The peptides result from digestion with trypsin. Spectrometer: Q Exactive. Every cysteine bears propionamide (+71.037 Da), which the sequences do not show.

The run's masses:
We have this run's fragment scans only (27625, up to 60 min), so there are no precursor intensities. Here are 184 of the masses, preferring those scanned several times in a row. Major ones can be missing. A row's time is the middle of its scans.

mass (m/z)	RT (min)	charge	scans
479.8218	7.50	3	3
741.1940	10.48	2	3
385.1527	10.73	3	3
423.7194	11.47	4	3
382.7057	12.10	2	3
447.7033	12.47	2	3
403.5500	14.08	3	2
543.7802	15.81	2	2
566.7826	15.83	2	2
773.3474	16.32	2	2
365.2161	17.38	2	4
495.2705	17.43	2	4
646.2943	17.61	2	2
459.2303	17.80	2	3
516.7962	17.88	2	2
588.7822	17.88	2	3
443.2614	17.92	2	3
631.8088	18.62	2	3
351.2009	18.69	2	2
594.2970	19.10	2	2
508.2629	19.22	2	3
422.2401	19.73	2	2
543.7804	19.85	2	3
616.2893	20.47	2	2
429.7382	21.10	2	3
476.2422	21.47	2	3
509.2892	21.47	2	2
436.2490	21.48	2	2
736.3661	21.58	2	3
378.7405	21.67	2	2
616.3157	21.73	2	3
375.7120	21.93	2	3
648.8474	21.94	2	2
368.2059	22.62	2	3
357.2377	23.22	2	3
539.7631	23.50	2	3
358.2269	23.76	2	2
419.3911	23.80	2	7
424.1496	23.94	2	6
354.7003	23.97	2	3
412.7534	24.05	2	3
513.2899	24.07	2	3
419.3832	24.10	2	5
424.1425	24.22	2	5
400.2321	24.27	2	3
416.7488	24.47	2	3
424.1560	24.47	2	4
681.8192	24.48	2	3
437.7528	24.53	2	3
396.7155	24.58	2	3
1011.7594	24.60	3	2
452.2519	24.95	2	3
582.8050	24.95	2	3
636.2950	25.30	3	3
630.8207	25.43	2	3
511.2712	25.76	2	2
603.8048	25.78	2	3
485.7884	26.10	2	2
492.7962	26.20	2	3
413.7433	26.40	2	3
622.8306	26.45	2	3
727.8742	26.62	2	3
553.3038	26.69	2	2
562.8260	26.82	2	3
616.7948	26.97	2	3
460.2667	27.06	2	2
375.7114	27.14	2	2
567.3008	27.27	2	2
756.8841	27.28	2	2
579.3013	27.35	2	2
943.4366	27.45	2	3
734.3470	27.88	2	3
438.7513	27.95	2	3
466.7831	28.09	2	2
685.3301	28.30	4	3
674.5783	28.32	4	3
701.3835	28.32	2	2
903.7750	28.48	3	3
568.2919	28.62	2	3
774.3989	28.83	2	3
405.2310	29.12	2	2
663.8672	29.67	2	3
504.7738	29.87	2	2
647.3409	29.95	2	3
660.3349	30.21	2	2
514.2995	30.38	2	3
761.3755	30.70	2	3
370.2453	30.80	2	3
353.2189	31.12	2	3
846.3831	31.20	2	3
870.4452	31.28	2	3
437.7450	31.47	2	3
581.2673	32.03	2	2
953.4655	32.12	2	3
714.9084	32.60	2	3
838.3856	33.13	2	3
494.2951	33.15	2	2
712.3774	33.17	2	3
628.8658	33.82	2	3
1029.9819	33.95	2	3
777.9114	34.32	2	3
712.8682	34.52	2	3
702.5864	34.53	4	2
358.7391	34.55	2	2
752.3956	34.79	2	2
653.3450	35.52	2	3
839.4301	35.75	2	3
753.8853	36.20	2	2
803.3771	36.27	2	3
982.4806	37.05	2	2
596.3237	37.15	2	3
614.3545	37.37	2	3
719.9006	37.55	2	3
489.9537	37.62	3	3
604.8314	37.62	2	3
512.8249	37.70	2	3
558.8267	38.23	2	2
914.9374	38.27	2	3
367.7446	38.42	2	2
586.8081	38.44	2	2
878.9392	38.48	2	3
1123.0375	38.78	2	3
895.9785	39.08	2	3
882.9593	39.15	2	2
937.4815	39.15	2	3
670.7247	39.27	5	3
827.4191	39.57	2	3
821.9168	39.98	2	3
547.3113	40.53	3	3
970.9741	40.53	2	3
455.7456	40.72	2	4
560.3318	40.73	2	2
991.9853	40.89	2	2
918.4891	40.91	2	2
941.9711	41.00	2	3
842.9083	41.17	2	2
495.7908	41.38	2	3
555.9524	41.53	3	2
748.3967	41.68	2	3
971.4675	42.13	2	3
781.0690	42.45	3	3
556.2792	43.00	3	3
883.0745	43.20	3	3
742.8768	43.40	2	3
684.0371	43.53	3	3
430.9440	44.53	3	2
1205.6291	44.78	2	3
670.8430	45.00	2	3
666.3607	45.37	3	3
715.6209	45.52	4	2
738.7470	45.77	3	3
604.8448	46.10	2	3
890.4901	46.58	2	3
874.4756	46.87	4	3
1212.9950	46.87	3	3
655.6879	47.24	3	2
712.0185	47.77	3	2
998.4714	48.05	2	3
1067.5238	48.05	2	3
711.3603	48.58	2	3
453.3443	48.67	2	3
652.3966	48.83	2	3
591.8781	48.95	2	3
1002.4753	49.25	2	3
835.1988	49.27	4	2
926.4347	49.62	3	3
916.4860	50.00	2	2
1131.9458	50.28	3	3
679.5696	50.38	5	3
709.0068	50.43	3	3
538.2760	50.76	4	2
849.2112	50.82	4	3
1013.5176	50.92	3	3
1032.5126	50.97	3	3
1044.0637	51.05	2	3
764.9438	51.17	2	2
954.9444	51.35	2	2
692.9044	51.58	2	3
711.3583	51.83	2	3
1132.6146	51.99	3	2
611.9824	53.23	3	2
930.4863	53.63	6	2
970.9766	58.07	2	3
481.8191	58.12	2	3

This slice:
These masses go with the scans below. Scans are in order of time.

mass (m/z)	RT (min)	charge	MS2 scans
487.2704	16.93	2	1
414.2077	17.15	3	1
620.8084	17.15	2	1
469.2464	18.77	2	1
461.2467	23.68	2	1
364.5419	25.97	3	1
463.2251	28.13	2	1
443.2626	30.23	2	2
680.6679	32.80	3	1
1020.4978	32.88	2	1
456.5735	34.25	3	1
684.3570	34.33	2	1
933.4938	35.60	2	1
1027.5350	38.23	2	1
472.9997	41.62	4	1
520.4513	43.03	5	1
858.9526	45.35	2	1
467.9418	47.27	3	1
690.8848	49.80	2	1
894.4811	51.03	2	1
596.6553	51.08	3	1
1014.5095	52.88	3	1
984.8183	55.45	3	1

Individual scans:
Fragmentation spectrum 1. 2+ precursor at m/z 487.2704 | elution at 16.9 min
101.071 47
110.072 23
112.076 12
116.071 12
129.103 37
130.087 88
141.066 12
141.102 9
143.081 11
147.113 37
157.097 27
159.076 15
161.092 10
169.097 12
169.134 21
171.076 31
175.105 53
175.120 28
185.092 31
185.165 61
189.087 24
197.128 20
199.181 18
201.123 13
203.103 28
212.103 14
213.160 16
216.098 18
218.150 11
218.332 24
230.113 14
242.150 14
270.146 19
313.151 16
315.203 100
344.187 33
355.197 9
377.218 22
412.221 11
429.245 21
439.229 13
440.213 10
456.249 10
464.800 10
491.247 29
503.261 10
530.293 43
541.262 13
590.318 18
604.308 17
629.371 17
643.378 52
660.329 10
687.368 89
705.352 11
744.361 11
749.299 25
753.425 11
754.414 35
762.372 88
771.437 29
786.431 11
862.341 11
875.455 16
Candidate: TTQLTNPAK, secure, 99%
What each peak is:
147.11 y1
218.15 y2
315.20 y3
429.25 y4
530.29 y5
643.38 y6
771.44 y7
203.10 b2
129.10 y1-H2O
130.09 y1-NH3
201.12 y2-NH3
412.22 y4-NH3
753.43 y7-H2O
754.41 y7-NH3
377.22 y7-H2O^2
185.09 b2-H2O
313.15 b3-H2O
175.11 a2
101.07 imm Q
Probable second peptide in the scan: STVPVGTADK [z=2] - b2 189.09, y5 491.25, y6 590.32, y7 687.37, y8 786.43

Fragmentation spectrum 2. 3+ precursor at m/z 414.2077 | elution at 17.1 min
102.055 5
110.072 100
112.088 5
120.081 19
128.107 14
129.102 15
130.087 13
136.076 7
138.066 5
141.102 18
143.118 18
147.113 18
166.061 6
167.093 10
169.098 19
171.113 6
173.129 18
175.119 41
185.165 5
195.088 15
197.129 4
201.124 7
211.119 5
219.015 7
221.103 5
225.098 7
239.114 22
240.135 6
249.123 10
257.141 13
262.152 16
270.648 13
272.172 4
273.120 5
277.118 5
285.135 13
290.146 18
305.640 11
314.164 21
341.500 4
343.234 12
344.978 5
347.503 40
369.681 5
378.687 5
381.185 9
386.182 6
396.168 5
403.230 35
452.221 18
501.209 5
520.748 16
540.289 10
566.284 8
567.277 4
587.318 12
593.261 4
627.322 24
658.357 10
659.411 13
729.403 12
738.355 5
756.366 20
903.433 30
Candidate: VTHFESHIDR, secure, 99%
What each peak is:
175.12 y1
290.15 y2
403.23 y3
540.29 y4
270.65 y4^2
627.32 y5
314.16 y5^2
756.37 y6
378.69 y6^2
903.43 y7
452.22 y7^2
520.75 y8^2
347.50 y8^3
381.19 y9^3
201.12 b2
273.12 y2-NH3
738.36 y6-H2O
369.68 y6-H2O^2
173.13 a2
211.12 TH-CO internal
221.10 TH-H2O internal
225.10 SH internal
239.11 TH internal
249.12 FE-CO internal
257.14 HF-CO internal
277.12 FE internal
285.14 HF internal
386.18 THF internal
501.21 HFES internal
102.06 imm E
110.07 imm H
112.09 imm R-NH3
120.08 imm F

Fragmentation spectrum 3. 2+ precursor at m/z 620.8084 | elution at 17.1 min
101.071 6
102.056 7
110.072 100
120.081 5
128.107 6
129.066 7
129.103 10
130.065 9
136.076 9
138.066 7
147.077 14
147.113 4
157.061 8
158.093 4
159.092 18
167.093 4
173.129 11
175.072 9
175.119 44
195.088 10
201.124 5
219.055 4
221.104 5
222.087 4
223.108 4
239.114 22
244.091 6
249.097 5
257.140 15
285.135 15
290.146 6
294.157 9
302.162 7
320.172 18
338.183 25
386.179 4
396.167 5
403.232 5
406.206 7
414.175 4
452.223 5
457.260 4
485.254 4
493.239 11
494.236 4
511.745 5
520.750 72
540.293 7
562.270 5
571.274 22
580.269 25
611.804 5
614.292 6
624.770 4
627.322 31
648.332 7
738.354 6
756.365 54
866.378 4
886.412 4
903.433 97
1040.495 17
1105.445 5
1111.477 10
Same neutral mass as scan 2, in a different charge state and at about the same time. The peaks in common include that scan's y2, y3, y4, y5, y6, y7, y7^2 and y8^2.
Candidate: VTHFESHIDR, secure, 99%
What each peak is:
175.12 y1
290.15 y2
403.23 y3
540.29 y4
627.32 y5
756.37 y6
903.43 y7
452.22 y7^2
1040.50 y8
520.75 y8^2
571.27 y9^2
201.12 b2
338.18 b3
485.25 b4
614.29 b5
158.09 y1-NH3
738.35 y6-H2O
886.41 y7-NH3
511.75 y8-H2O^2
562.27 y9-H2O^2
320.17 b3-H2O
173.13 a2
457.26 a4
611.80 precursor-H2O^2
221.10 TH-H2O internal
239.11 TH internal
257.14 HF-CO internal
285.14 HF internal
396.17 HFE-H2O internal
414.18 HFE internal
102.06 imm E
110.07 imm H
120.08 imm F

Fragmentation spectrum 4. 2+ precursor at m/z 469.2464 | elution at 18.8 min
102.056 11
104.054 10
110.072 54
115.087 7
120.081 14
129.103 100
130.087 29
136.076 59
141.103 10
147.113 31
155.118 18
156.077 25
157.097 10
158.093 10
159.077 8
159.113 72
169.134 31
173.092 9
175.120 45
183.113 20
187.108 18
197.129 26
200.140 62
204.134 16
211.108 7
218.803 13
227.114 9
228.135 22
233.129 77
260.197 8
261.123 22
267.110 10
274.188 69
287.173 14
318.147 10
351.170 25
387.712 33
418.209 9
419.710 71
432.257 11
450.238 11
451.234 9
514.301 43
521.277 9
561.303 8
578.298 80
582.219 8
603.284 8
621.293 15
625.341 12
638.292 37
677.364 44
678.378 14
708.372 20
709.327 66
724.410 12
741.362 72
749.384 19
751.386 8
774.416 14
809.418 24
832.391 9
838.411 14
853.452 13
Candidate: VPYGAVM(ox)GK, probable, 95%
What each peak is:
147.11 y1
204.13 y2
351.17 y3
450.24 y4
521.28 y5
578.30 y6
741.36 y7
838.41 y8
419.71 y8^2
197.13 b2
129.10 y1-H2O
130.09 y1-NH3
187.11 y2-NH3
287.17 y3-CH4SO
514.30 y6-CH4SO
677.36 y7-CH4SO
774.42 y8-CH4SO
387.71 y8-CH4SO^2
169.13 a2
228.14 GAV internal
318.15 PYG internal
104.05 imm M
136.08 imm Y

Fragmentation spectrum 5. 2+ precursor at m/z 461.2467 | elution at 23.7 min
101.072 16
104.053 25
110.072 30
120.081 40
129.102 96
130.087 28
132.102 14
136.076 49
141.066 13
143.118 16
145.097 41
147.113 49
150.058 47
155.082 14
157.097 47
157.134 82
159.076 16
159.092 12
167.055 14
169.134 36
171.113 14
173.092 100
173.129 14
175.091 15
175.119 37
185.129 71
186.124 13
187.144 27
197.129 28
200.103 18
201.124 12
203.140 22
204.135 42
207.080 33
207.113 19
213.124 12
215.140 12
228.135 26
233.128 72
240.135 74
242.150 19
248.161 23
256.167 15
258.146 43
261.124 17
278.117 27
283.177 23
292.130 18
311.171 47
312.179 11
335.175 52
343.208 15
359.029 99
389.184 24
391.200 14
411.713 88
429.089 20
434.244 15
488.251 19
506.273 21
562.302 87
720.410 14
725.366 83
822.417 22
Against scan 4, this peptide measures about 16.00 Da lighter. Recurring here: scan 4's b2, y1 and y2. Shifted by that mass: that scan's y3 to 335.18, y4 to 434.24, y6 to 562.30, y7 to 725.37, y8 to 822.42.
Candidate: VPYGAVMGK, secure, 99%
What each peak is:
147.11 y1
204.14 y2
335.18 y3
434.24 y4
562.30 y6
725.37 y7
822.42 y8
411.71 y8^2
197.13 b2
488.25 b5
129.10 y1-H2O
130.09 y1-NH3
186.12 y2-H2O
169.13 a2
228.14 GAV internal
292.13 YGA internal
389.18 PYGA internal
391.20 YGAV internal
104.05 imm M
136.08 imm Y

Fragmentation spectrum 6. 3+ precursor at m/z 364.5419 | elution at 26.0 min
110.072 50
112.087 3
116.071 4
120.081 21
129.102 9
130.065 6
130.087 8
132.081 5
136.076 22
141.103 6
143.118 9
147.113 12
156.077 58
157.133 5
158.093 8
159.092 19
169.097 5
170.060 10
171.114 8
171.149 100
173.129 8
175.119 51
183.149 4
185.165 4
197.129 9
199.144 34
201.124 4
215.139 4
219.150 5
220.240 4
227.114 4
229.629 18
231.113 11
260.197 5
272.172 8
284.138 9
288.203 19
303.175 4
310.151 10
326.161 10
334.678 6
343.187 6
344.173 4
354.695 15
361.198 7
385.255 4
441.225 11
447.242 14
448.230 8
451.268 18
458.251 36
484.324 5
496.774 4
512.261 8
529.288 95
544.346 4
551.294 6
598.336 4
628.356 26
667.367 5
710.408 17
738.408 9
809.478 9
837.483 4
Candidate: VVWRPGLGAH, secure, 99%
What each peak is:
156.08 y1
227.11 y2
284.14 y3
551.29 y6
447.24 y8^2
496.77 y9^2
199.14 b2
171.15 a2
110.07 imm H
112.09 imm R-NH3
159.09 imm W

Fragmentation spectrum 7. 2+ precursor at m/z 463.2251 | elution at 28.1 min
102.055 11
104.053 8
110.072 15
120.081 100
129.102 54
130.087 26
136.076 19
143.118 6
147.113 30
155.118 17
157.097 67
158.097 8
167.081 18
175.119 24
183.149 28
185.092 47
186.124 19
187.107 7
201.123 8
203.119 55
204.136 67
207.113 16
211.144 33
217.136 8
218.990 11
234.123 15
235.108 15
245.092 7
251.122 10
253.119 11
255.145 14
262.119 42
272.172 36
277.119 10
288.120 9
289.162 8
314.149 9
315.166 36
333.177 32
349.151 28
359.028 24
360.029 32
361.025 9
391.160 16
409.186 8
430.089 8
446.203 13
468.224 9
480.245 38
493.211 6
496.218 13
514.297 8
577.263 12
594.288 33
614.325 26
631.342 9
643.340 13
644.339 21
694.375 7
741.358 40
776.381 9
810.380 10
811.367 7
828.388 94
Candidate: PSFNFEGK, secure, 99%
What each peak is:
147.11 y1
204.14 y2
333.18 y3
480.25 y4
594.29 y5
741.36 y6
828.39 y7
185.09 b2
446.20 b4
129.10 y1-H2O
130.09 y1-NH3
186.12 y2-H2O
187.11 y2-NH3
315.17 y3-H2O
577.26 y5-NH3
810.38 y7-H2O
811.37 y7-NH3
167.08 b2-H2O
314.15 b3-H2O
157.10 a2
207.11 SF-CO internal
234.12 FN-CO internal
235.11 SF internal
262.12 FN internal
277.12 FE internal
349.15 SFN internal
391.16 NFE internal
409.19 FNF internal
496.22 SFNF internal
102.06 imm E
120.08 imm F

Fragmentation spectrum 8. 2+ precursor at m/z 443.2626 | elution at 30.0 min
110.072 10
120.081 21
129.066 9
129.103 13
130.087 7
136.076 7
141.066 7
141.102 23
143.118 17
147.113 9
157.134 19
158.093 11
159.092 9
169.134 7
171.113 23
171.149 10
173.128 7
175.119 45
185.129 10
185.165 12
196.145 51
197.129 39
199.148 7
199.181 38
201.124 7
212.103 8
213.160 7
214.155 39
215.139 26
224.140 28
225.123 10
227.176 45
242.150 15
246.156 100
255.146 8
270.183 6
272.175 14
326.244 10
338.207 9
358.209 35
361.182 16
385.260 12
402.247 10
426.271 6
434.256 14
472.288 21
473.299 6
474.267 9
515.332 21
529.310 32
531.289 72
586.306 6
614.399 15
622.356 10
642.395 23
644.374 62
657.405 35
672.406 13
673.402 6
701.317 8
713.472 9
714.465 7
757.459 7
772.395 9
Candidate: QLIGLDAR, favoured, 75% or QLLGLDAR, outside chance, 25%
What each peak is, assuming the first:
175.12 y1
246.16 y2
361.18 y3
474.27 y4
531.29 y5
644.37 y6
757.46 y7
242.15 b2
158.09 y1-NH3
224.14 b2-H2O
225.12 b2-NH3
338.21 b3-NH3
622.36 b6-H2O
214.16 a2
434.26 precursor-H2O^2

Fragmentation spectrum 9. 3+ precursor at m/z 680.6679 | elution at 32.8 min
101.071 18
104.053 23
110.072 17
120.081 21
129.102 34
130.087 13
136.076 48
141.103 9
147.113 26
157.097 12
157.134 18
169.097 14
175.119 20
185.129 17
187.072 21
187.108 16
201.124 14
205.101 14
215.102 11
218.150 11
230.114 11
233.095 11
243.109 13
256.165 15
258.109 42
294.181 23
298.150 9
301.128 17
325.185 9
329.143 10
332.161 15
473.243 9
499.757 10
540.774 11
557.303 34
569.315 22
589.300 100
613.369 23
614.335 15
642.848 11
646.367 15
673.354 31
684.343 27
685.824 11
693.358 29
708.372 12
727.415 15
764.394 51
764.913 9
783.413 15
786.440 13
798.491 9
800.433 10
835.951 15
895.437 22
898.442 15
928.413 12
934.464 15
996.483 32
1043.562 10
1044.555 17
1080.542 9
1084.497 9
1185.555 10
Candidate: QNQDKPAYVTMAGNEVFK, probable, 90%
What each peak is:
147.11 y1
294.18 y2
693.36 y6
764.39 y7
895.44 y8
996.48 y9
243.11 b2
129.10 y1-H2O
130.09 y1-NH3
928.41 b8-NH3
101.07 a1
332.16 PAY internal
104.05 imm M
120.08 imm F
136.08 imm Y

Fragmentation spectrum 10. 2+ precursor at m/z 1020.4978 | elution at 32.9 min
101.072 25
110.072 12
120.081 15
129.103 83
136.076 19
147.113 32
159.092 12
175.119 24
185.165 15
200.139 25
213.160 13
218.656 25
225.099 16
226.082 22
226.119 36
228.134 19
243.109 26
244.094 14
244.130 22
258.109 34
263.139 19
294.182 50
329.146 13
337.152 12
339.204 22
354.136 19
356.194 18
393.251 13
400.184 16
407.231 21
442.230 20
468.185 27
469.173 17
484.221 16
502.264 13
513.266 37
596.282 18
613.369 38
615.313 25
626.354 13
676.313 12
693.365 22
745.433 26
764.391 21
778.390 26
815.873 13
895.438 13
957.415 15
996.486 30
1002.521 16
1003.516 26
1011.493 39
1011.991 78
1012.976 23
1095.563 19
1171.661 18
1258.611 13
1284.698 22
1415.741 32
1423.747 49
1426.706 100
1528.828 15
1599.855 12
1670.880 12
The same neutral mass as scan 9, at another charge and at about the same time. The peaks in common include that scan's b2, y1, y2, y6, y7, y8 and y9.
Candidate: QNQDKPAYVTMAGNEVFK, secure, 99%
What each peak is:
147.11 y1
294.18 y2
393.25 y3
693.37 y6
764.39 y7
895.44 y8
996.49 y9
1095.56 y10
1258.61 y11
1426.71 y13
243.11 b2
129.10 y1-H2O
225.10 b2-H2O
226.08 b2-NH3
468.19 b4-H2O
469.17 b4-NH3
596.28 b5-H2O
815.87 b15-NH3^2
101.07 a1
1011.49 precursor-H2O^2
1011.99 precursor-NH3^2
244.09 QD internal
244.13 DK internal
263.14 YV internal
400.18 GNEV internal
120.08 imm F
136.08 imm Y

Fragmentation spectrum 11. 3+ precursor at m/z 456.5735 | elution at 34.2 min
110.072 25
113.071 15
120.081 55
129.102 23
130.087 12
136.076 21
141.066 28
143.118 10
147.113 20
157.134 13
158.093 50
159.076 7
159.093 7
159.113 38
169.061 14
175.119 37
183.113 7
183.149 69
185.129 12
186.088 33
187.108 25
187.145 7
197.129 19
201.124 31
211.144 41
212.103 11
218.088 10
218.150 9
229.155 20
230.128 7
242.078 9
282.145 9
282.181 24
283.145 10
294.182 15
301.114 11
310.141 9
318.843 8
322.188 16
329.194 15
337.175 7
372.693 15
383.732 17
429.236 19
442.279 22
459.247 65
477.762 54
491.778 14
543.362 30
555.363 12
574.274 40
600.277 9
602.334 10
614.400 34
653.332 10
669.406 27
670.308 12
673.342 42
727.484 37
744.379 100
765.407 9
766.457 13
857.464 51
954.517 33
Candidate: NADLPLAVDHFR, secure, 99%
What each peak is:
175.12 y1
322.19 y2
459.25 y3
230.13 y3^2
574.27 y4
673.34 y5
337.18 y5^2
744.38 y6
372.69 y6^2
857.46 y7
429.24 y7^2
954.52 y8
477.76 y8^2
186.09 b2
301.11 b3
169.06 b2-NH3
158.09 a2
157.13 LA-CO internal
183.15 LP-CO internal
185.13 LA internal
211.14 LP internal
282.18 PLA internal
110.07 imm H
120.08 imm F

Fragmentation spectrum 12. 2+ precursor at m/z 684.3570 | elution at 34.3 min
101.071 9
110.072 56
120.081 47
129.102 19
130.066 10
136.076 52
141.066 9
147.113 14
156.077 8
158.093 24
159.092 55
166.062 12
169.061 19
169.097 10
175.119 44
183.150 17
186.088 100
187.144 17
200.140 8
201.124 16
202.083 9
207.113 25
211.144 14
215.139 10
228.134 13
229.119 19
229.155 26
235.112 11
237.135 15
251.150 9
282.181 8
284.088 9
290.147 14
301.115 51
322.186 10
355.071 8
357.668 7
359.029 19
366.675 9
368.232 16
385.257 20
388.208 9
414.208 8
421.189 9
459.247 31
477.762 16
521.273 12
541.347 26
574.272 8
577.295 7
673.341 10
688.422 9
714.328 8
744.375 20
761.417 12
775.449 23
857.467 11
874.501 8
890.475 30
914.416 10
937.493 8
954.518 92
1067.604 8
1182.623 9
Same neutral mass as scan 11, in a different charge state and at about the same time. Recurring here: that scan's y2, y3, y4, y5, y6, y7, y8 and y8^2.
Candidate: NADLPLAVDHFR, secure, 99%
What each peak is:
175.12 y1
322.19 y2
459.25 y3
574.27 y4
673.34 y5
744.38 y6
857.47 y7
954.52 y8
477.76 y8^2
1067.60 y9
1182.62 y10
186.09 b2
301.12 b3
937.49 y8-NH3
169.06 b2-NH3
284.09 b3-NH3
158.09 a2
183.15 LP-CO internal
201.12 DL-CO internal
211.14 LP internal
229.12 DL internal
282.18 PLA internal
110.07 imm H
120.08 imm F

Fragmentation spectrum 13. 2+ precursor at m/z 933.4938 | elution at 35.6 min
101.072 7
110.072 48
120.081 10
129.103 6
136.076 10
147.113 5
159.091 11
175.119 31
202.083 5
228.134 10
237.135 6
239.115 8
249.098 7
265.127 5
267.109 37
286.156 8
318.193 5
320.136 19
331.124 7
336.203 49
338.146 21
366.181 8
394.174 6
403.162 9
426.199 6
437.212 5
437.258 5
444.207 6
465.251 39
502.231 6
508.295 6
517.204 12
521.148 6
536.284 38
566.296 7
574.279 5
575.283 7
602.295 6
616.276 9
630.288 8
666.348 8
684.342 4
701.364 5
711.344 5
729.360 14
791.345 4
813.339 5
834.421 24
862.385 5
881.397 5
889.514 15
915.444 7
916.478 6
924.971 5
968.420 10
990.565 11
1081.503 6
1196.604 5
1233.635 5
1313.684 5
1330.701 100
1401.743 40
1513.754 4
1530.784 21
Candidate: VVHEAPNETPLLYIDR, secure, 99%
What each peak is:
175.12 y1
566.30 y4
889.51 y7
990.57 y8
1233.64 y10
1330.70 y11
1401.74 y12
701.36 y12^2
1530.78 y13
834.42 y14^2
336.20 b3
465.25 b4
536.28 b5
1313.68 y11-NH3
1513.75 y13-NH3
318.19 b3-H2O
729.36 b7-H2O
924.97 precursor-NH3^2
237.14 VH internal
239.12 HE-CO internal
249.10 HE-H2O internal
267.11 HE internal
320.14 HEA-H2O internal
338.15 HEA internal
366.18 VHE internal
437.21 VHEA internal
110.07 imm H
136.08 imm Y

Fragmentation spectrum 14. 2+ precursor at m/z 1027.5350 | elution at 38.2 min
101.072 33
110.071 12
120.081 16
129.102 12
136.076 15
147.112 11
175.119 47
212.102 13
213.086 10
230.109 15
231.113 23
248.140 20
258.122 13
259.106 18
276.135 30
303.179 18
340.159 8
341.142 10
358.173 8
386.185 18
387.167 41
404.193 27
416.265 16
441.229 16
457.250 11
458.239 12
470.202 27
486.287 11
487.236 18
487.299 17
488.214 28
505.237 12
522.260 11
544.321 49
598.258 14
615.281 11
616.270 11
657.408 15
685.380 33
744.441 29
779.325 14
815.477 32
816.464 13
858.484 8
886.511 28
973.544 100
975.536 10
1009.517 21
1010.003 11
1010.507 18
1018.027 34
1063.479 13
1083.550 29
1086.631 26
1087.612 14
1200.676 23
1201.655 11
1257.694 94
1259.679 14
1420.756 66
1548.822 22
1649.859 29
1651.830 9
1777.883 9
Candidate: QFQTQYGNISAASIGAIQR selected as M+1, secure, 99%
What each peak is:
175.12 y1
303.18 y2
416.27 y3
487.30 y4
544.32 y5
657.41 y6
744.44 y7
815.48 y8
886.51 y9
973.54 y10
1086.63 y11
1200.68 y12
1257.69 y13
1420.76 y14
1548.82 y15
1649.86 y16
276.14 b2
404.19 b3
505.24 b4
258.12 b2-H2O
259.11 b2-NH3
386.19 b3-H2O
387.17 b3-NH3
487.24 b4-H2O
488.21 b4-NH3
615.28 b5-H2O
616.27 b5-NH3
1063.48 b9-NH3
101.07 a1
248.14 a2
1018.03 precursor-H2O^2
340.16 QTQ-H2O internal
358.17 QTQ internal
120.08 imm F
136.08 imm Y

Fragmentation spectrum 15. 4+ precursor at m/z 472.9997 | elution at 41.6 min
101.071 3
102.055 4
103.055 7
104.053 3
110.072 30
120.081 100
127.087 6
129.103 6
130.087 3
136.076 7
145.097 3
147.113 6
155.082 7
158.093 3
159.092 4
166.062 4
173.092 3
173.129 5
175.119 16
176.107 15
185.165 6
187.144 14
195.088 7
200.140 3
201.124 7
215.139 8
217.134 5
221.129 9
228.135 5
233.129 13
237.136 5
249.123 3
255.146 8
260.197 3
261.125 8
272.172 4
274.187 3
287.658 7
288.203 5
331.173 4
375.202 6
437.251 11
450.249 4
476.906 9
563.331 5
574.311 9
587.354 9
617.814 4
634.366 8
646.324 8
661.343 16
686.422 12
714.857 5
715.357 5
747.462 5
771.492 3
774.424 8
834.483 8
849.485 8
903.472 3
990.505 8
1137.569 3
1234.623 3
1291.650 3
Candidate: FTIVHGPFSELSHYVR, secure, 99%
What each peak is:
175.12 y1
274.19 y2
437.25 y3
574.31 y4
287.66 y4^2
661.34 y5
331.17 y5^2
774.42 y6
903.47 y7
990.51 y8
1137.57 y9
1234.62 y10
617.81 y10^2
1291.65 y11
646.32 y11^2
714.86 y12^2
476.91 y12^3
249.12 b2
450.25 b8^2
158.09 y1-NH3
221.13 a2
127.09 GP-CO internal
155.08 GP internal
173.13 LS-CO internal
187.14 TI-CO internal
195.09 HG internal
201.12 LS internal
215.14 TI internal
237.14 VH internal
102.06 imm E
110.07 imm H
120.08 imm F
136.08 imm Y
715.36 y12^2 13C

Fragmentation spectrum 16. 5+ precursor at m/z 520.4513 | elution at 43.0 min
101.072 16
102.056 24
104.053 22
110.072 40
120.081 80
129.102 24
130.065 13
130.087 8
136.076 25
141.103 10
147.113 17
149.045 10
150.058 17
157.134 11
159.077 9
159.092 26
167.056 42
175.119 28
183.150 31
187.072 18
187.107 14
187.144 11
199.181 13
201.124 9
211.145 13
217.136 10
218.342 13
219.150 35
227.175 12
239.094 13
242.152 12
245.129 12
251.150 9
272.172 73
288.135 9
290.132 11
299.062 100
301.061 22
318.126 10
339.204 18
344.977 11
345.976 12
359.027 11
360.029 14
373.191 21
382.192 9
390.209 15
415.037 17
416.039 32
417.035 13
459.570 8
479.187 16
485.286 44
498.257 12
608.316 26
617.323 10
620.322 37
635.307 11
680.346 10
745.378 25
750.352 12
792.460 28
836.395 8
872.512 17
Candidate: WTISGEGDMMLHPFHIHGTQFR selected as M+1, probable, 90%
What each peak is:
175.12 y1
608.32 y5
745.38 y6
373.19 y6^2
498.26 y8^2
620.32 y10^2
459.57 y11^3
288.14 b2
680.35 y11-NH3^2
382.19 MLH internal
101.07 imm Q
102.06 imm E
104.05 imm M
110.07 imm H
120.08 imm F
159.09 imm W

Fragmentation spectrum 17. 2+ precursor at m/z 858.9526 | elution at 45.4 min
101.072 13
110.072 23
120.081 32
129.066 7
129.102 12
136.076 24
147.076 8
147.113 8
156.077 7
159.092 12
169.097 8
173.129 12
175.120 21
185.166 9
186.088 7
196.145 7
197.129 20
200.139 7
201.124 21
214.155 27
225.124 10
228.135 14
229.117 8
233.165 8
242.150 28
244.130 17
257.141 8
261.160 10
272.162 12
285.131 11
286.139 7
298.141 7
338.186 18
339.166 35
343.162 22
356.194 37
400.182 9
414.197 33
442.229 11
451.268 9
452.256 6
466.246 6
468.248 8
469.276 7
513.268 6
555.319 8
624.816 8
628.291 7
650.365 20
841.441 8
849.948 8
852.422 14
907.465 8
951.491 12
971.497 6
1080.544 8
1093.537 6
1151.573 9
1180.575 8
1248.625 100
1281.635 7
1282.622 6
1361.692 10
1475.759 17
Candidate: QINLPAEVSDAIYQR, secure, 99%
What each peak is:
175.12 y1
466.25 y3
650.37 y5
852.42 y7
951.49 y8
1080.54 y9
1151.57 y10
1248.63 y11
624.82 y11^2
1475.76 y13
242.15 b2
356.19 b3
469.28 b4
225.12 b2-NH3
338.19 b3-H2O
339.17 b3-NH3
451.27 b4-H2O
452.26 b4-NH3
101.07 a1
214.16 a2
849.95 precursor-H2O^2
169.10 PA internal
200.14 IN-CO internal
201.12 EV-CO internal
228.14 IN internal
229.12 EV internal
298.14 PAE internal
136.08 imm Y

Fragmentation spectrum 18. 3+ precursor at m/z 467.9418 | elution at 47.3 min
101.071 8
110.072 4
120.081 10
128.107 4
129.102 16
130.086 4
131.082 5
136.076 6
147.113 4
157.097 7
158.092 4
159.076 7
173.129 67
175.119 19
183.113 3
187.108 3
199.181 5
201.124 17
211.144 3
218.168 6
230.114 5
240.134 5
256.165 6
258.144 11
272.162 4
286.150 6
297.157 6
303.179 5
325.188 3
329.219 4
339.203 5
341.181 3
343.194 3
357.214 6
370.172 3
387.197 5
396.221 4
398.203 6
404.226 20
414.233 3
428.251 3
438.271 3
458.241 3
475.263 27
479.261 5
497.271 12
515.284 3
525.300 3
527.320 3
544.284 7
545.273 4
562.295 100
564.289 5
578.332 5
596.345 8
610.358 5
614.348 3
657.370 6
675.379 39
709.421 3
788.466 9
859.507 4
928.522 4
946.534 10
Candidate: TVGVVSALLSATQR, secure, 99%
What each peak is:
175.12 y1
303.18 y2
404.23 y3
475.26 y4
562.30 y5
675.38 y6
788.47 y7
859.51 y8
946.53 y9
201.12 b2
258.14 b3
357.21 b4
614.35 b7
158.09 y1-NH3
286.15 y2-NH3
387.20 y3-NH3
458.24 y4-NH3
544.28 y5-H2O
545.27 y5-NH3
657.37 y6-H2O
928.52 y9-H2O
183.11 b2-H2O
240.13 b3-H2O
339.20 b4-H2O
438.27 b5-H2O
525.30 b6-H2O
596.35 b7-H2O
709.42 b8-H2O
173.13 a2
329.22 a4
129.10 VG-CO internal
131.08 SA-CO internal
157.10 VG internal
159.08 SA internal
187.11 VS internal
230.11 TQ internal
256.17 VGV internal
272.16 SAL internal
101.07 imm Q

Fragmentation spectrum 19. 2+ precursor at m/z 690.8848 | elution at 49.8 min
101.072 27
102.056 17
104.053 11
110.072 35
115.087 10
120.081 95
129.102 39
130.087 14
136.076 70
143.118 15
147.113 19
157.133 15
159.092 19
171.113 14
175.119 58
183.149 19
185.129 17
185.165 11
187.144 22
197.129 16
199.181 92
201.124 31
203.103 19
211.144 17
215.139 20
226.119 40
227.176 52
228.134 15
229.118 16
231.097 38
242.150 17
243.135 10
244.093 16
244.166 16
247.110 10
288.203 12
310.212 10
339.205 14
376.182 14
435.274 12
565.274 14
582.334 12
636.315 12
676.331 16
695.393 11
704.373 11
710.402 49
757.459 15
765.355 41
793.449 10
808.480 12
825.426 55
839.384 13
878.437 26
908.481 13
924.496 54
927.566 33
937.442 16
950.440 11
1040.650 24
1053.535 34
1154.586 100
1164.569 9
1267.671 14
Candidate: ILTEVDQFFIR, probable, 90%
What each peak is:
175.12 y1
288.20 y2
435.27 y3
710.40 y5
825.43 y6
924.50 y7
1053.54 y8
1154.59 y9
1267.67 y10
227.18 b2
310.21 b3-H2O
199.18 a2
187.14 LT-CO internal
197.13 LT-H2O internal
201.12 EV-CO internal
203.10 TE-CO internal
215.14 LT internal
229.12 EV internal
231.10 TE internal
244.09 DQ internal
101.07 imm Q
102.06 imm E
120.08 imm F

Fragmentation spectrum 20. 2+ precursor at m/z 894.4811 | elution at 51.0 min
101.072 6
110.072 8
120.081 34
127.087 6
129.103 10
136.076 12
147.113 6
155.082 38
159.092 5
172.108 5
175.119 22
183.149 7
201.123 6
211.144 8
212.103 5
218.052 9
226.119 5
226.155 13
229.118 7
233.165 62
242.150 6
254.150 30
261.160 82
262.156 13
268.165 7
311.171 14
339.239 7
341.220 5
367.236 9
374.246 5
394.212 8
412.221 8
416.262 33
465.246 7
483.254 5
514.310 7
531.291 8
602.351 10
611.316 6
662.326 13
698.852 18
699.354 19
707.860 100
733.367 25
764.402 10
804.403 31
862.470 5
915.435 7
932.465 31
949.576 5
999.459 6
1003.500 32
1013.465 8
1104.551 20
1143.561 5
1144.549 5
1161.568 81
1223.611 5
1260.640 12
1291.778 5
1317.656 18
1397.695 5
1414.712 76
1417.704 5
Candidate: LFLPGVGTAQAAMDQLR, secure, 99%
What each peak is:
175.12 y1
416.26 y3
531.29 y4
662.33 y5
733.37 y6
804.40 y7
932.47 y8
1003.50 y9
1104.55 y10
1161.57 y11
1260.64 y12
1317.66 y13
1414.71 y14
707.86 y14^2
764.40 y15^2
261.16 b2
374.25 b3
915.44 y8-NH3
1143.56 y11-H2O
1144.55 y11-NH3
1397.70 y14-NH3
698.85 y14-H2O^2
233.17 a2
127.09 PG-CO internal
155.08 PG internal
183.15 LP-CO internal
211.14 LP internal
242.15 QL internal
254.15 PGV internal
268.17 LPG internal
311.17 PGVG internal
367.24 LPGV internal
412.22 PGVGT internal
483.25 PGVGTA internal
101.07 imm Q
120.08 imm F
699.35 y14-H2O^2 13C

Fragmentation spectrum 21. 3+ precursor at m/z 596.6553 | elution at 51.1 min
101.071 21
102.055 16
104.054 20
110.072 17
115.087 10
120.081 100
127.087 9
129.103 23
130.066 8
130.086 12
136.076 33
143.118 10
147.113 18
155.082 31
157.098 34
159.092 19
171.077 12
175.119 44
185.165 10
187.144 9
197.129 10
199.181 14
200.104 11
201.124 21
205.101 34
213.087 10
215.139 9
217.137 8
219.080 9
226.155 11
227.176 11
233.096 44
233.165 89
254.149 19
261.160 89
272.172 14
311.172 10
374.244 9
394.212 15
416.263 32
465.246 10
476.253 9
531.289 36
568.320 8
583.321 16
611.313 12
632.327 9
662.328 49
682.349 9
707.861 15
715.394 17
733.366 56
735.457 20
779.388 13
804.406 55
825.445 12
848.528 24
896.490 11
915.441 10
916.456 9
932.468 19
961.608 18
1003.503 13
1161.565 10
Same neutral mass as scan 20, at another charge and at about the same time. Shared peaks include that scan's y4, y5, y6, y7, y8, y9, y11 and y14^2.
Candidate: LFLPGVGTAQAAMDQLR, secure, 99%
What each peak is:
175.12 y1
416.26 y3
531.29 y4
662.33 y5
733.37 y6
804.41 y7
932.47 y8
1003.50 y9
1161.57 y11
707.86 y14^2
261.16 b2
374.24 b3
915.44 y8-NH3
233.17 a2
127.09 PG-CO internal
129.10 GV-CO internal
155.08 PG internal
157.10 GV internal
200.10 AQ internal
254.15 PGV internal
311.17 PGVG internal
101.07 imm Q
104.05 imm M
120.08 imm F

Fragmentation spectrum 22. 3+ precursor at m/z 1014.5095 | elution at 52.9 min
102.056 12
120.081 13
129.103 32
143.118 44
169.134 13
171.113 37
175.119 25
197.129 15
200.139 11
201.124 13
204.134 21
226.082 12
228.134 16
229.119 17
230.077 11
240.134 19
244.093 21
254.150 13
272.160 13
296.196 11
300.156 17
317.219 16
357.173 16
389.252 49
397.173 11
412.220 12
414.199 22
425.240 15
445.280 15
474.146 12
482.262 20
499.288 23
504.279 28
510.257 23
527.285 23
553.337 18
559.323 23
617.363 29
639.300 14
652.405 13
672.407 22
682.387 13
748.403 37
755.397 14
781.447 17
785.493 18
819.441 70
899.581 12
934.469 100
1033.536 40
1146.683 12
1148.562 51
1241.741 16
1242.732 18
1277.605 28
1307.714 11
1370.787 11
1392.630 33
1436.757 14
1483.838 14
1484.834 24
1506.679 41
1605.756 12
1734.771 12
Candidate: GLENIEVEKPVVEVNDEDVDAMLDTLR, secure, 99%
What each peak is:
175.12 y1
389.25 y3
504.28 y4
617.36 y5
748.40 y6
819.44 y7
934.47 y8
1033.54 y9
1148.56 y10
1277.61 y11
1392.63 y12
1506.68 y13
1605.76 y14
171.11 b2
300.16 b3
414.20 b4
527.29 b5
755.40 b7
1307.71 b12
1436.76 b13
397.17 b4-NH3
510.26 b5-NH3
143.12 a2
272.16 a3
499.29 a5
169.13 PV-CO internal
197.13 PV internal
200.14 NI-CO internal
201.12 EV-CO internal
226.08 EN-H2O internal
228.13 NI internal
229.12 EV internal
230.08 ND internal
244.09 EN internal
296.20 PVV internal
425.24 PVVE internal
474.15 NDED internal
102.06 imm E

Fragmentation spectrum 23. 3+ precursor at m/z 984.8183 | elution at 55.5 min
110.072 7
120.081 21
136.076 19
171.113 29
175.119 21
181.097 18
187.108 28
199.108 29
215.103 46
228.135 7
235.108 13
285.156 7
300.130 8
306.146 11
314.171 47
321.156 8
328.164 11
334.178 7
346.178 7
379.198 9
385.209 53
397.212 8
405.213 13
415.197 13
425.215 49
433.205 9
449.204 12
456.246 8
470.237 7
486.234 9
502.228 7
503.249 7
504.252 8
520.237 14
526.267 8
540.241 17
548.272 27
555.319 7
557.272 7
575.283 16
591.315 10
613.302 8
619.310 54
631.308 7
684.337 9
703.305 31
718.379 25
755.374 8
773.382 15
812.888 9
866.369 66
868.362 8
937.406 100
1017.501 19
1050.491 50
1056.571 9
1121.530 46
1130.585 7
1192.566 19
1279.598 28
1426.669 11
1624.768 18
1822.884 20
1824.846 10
Candidate: DVVAYAVQNGIPTPTFSAAIAYYDSYR, secure, 99%
What each peak is:
175.12 y1
425.22 y3
540.24 y4
703.31 y5
866.37 y6
937.41 y7
1050.49 y8
1121.53 y9
1192.57 y10
1279.60 y11
1426.67 y12
1624.77 y14
812.89 y14^2
215.10 b2
314.17 b3
385.21 b4
548.27 b5
619.31 b6
718.38 b7
1017.50 b10
1130.59 b11
321.16 y2-NH3
187.11 a2
591.32 a6
171.11 VA internal
181.10 PT-H2O internal
199.11 PT internal
228.14 VQ internal
235.11 AY internal
285.16 NGI internal
300.13 QNG internal
306.15 AYA internal
328.16 PTF-H2O internal
334.18 VAY internal
346.18 PTF internal
397.21 PTPT internal
405.21 VAYA internal
575.28 PTFSAA internal
631.31 PTPTFS internal
120.08 imm F
136.08 imm Y

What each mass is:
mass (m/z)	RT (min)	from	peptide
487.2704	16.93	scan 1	TTQLTNPAK
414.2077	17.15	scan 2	VTHFESHIDR
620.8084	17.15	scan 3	VTHFESHIDR
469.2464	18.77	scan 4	VPYGAVM(ox)GK
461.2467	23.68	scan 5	VPYGAVMGK
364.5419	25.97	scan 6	VVWRPGLGAH
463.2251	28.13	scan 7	PSFNFEGK
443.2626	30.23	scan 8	QLIGLDAR (I or L uncertain)
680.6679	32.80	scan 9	QNQDKPAYVTMAGNEVFK
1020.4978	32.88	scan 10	QNQDKPAYVTMAGNEVFK
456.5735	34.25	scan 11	NADLPLAVDHFR
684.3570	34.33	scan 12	NADLPLAVDHFR
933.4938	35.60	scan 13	VVHEAPNETPLLYIDR
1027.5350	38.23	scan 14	QFQTQYGNISAASIGAIQR selected as M+1
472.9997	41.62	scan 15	FTIVHGPFSELSHYVR
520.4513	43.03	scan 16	WTISGEGDMMLHPFHIHGTQFR selected as M+1
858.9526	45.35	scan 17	QINLPAEVSDAIYQR
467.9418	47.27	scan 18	TVGVVSALLSATQR
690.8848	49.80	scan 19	ILTEVDQFFIR
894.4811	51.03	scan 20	LFLPGVGTAQAAMDQLR
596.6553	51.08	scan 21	LFLPGVGTAQAAMDQLR
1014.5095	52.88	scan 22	GLENIEVEKPVVEVNDEDVDAMLDTLR
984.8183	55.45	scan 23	DVVAYAVQNGIPTPTFSAAIAYYDSYR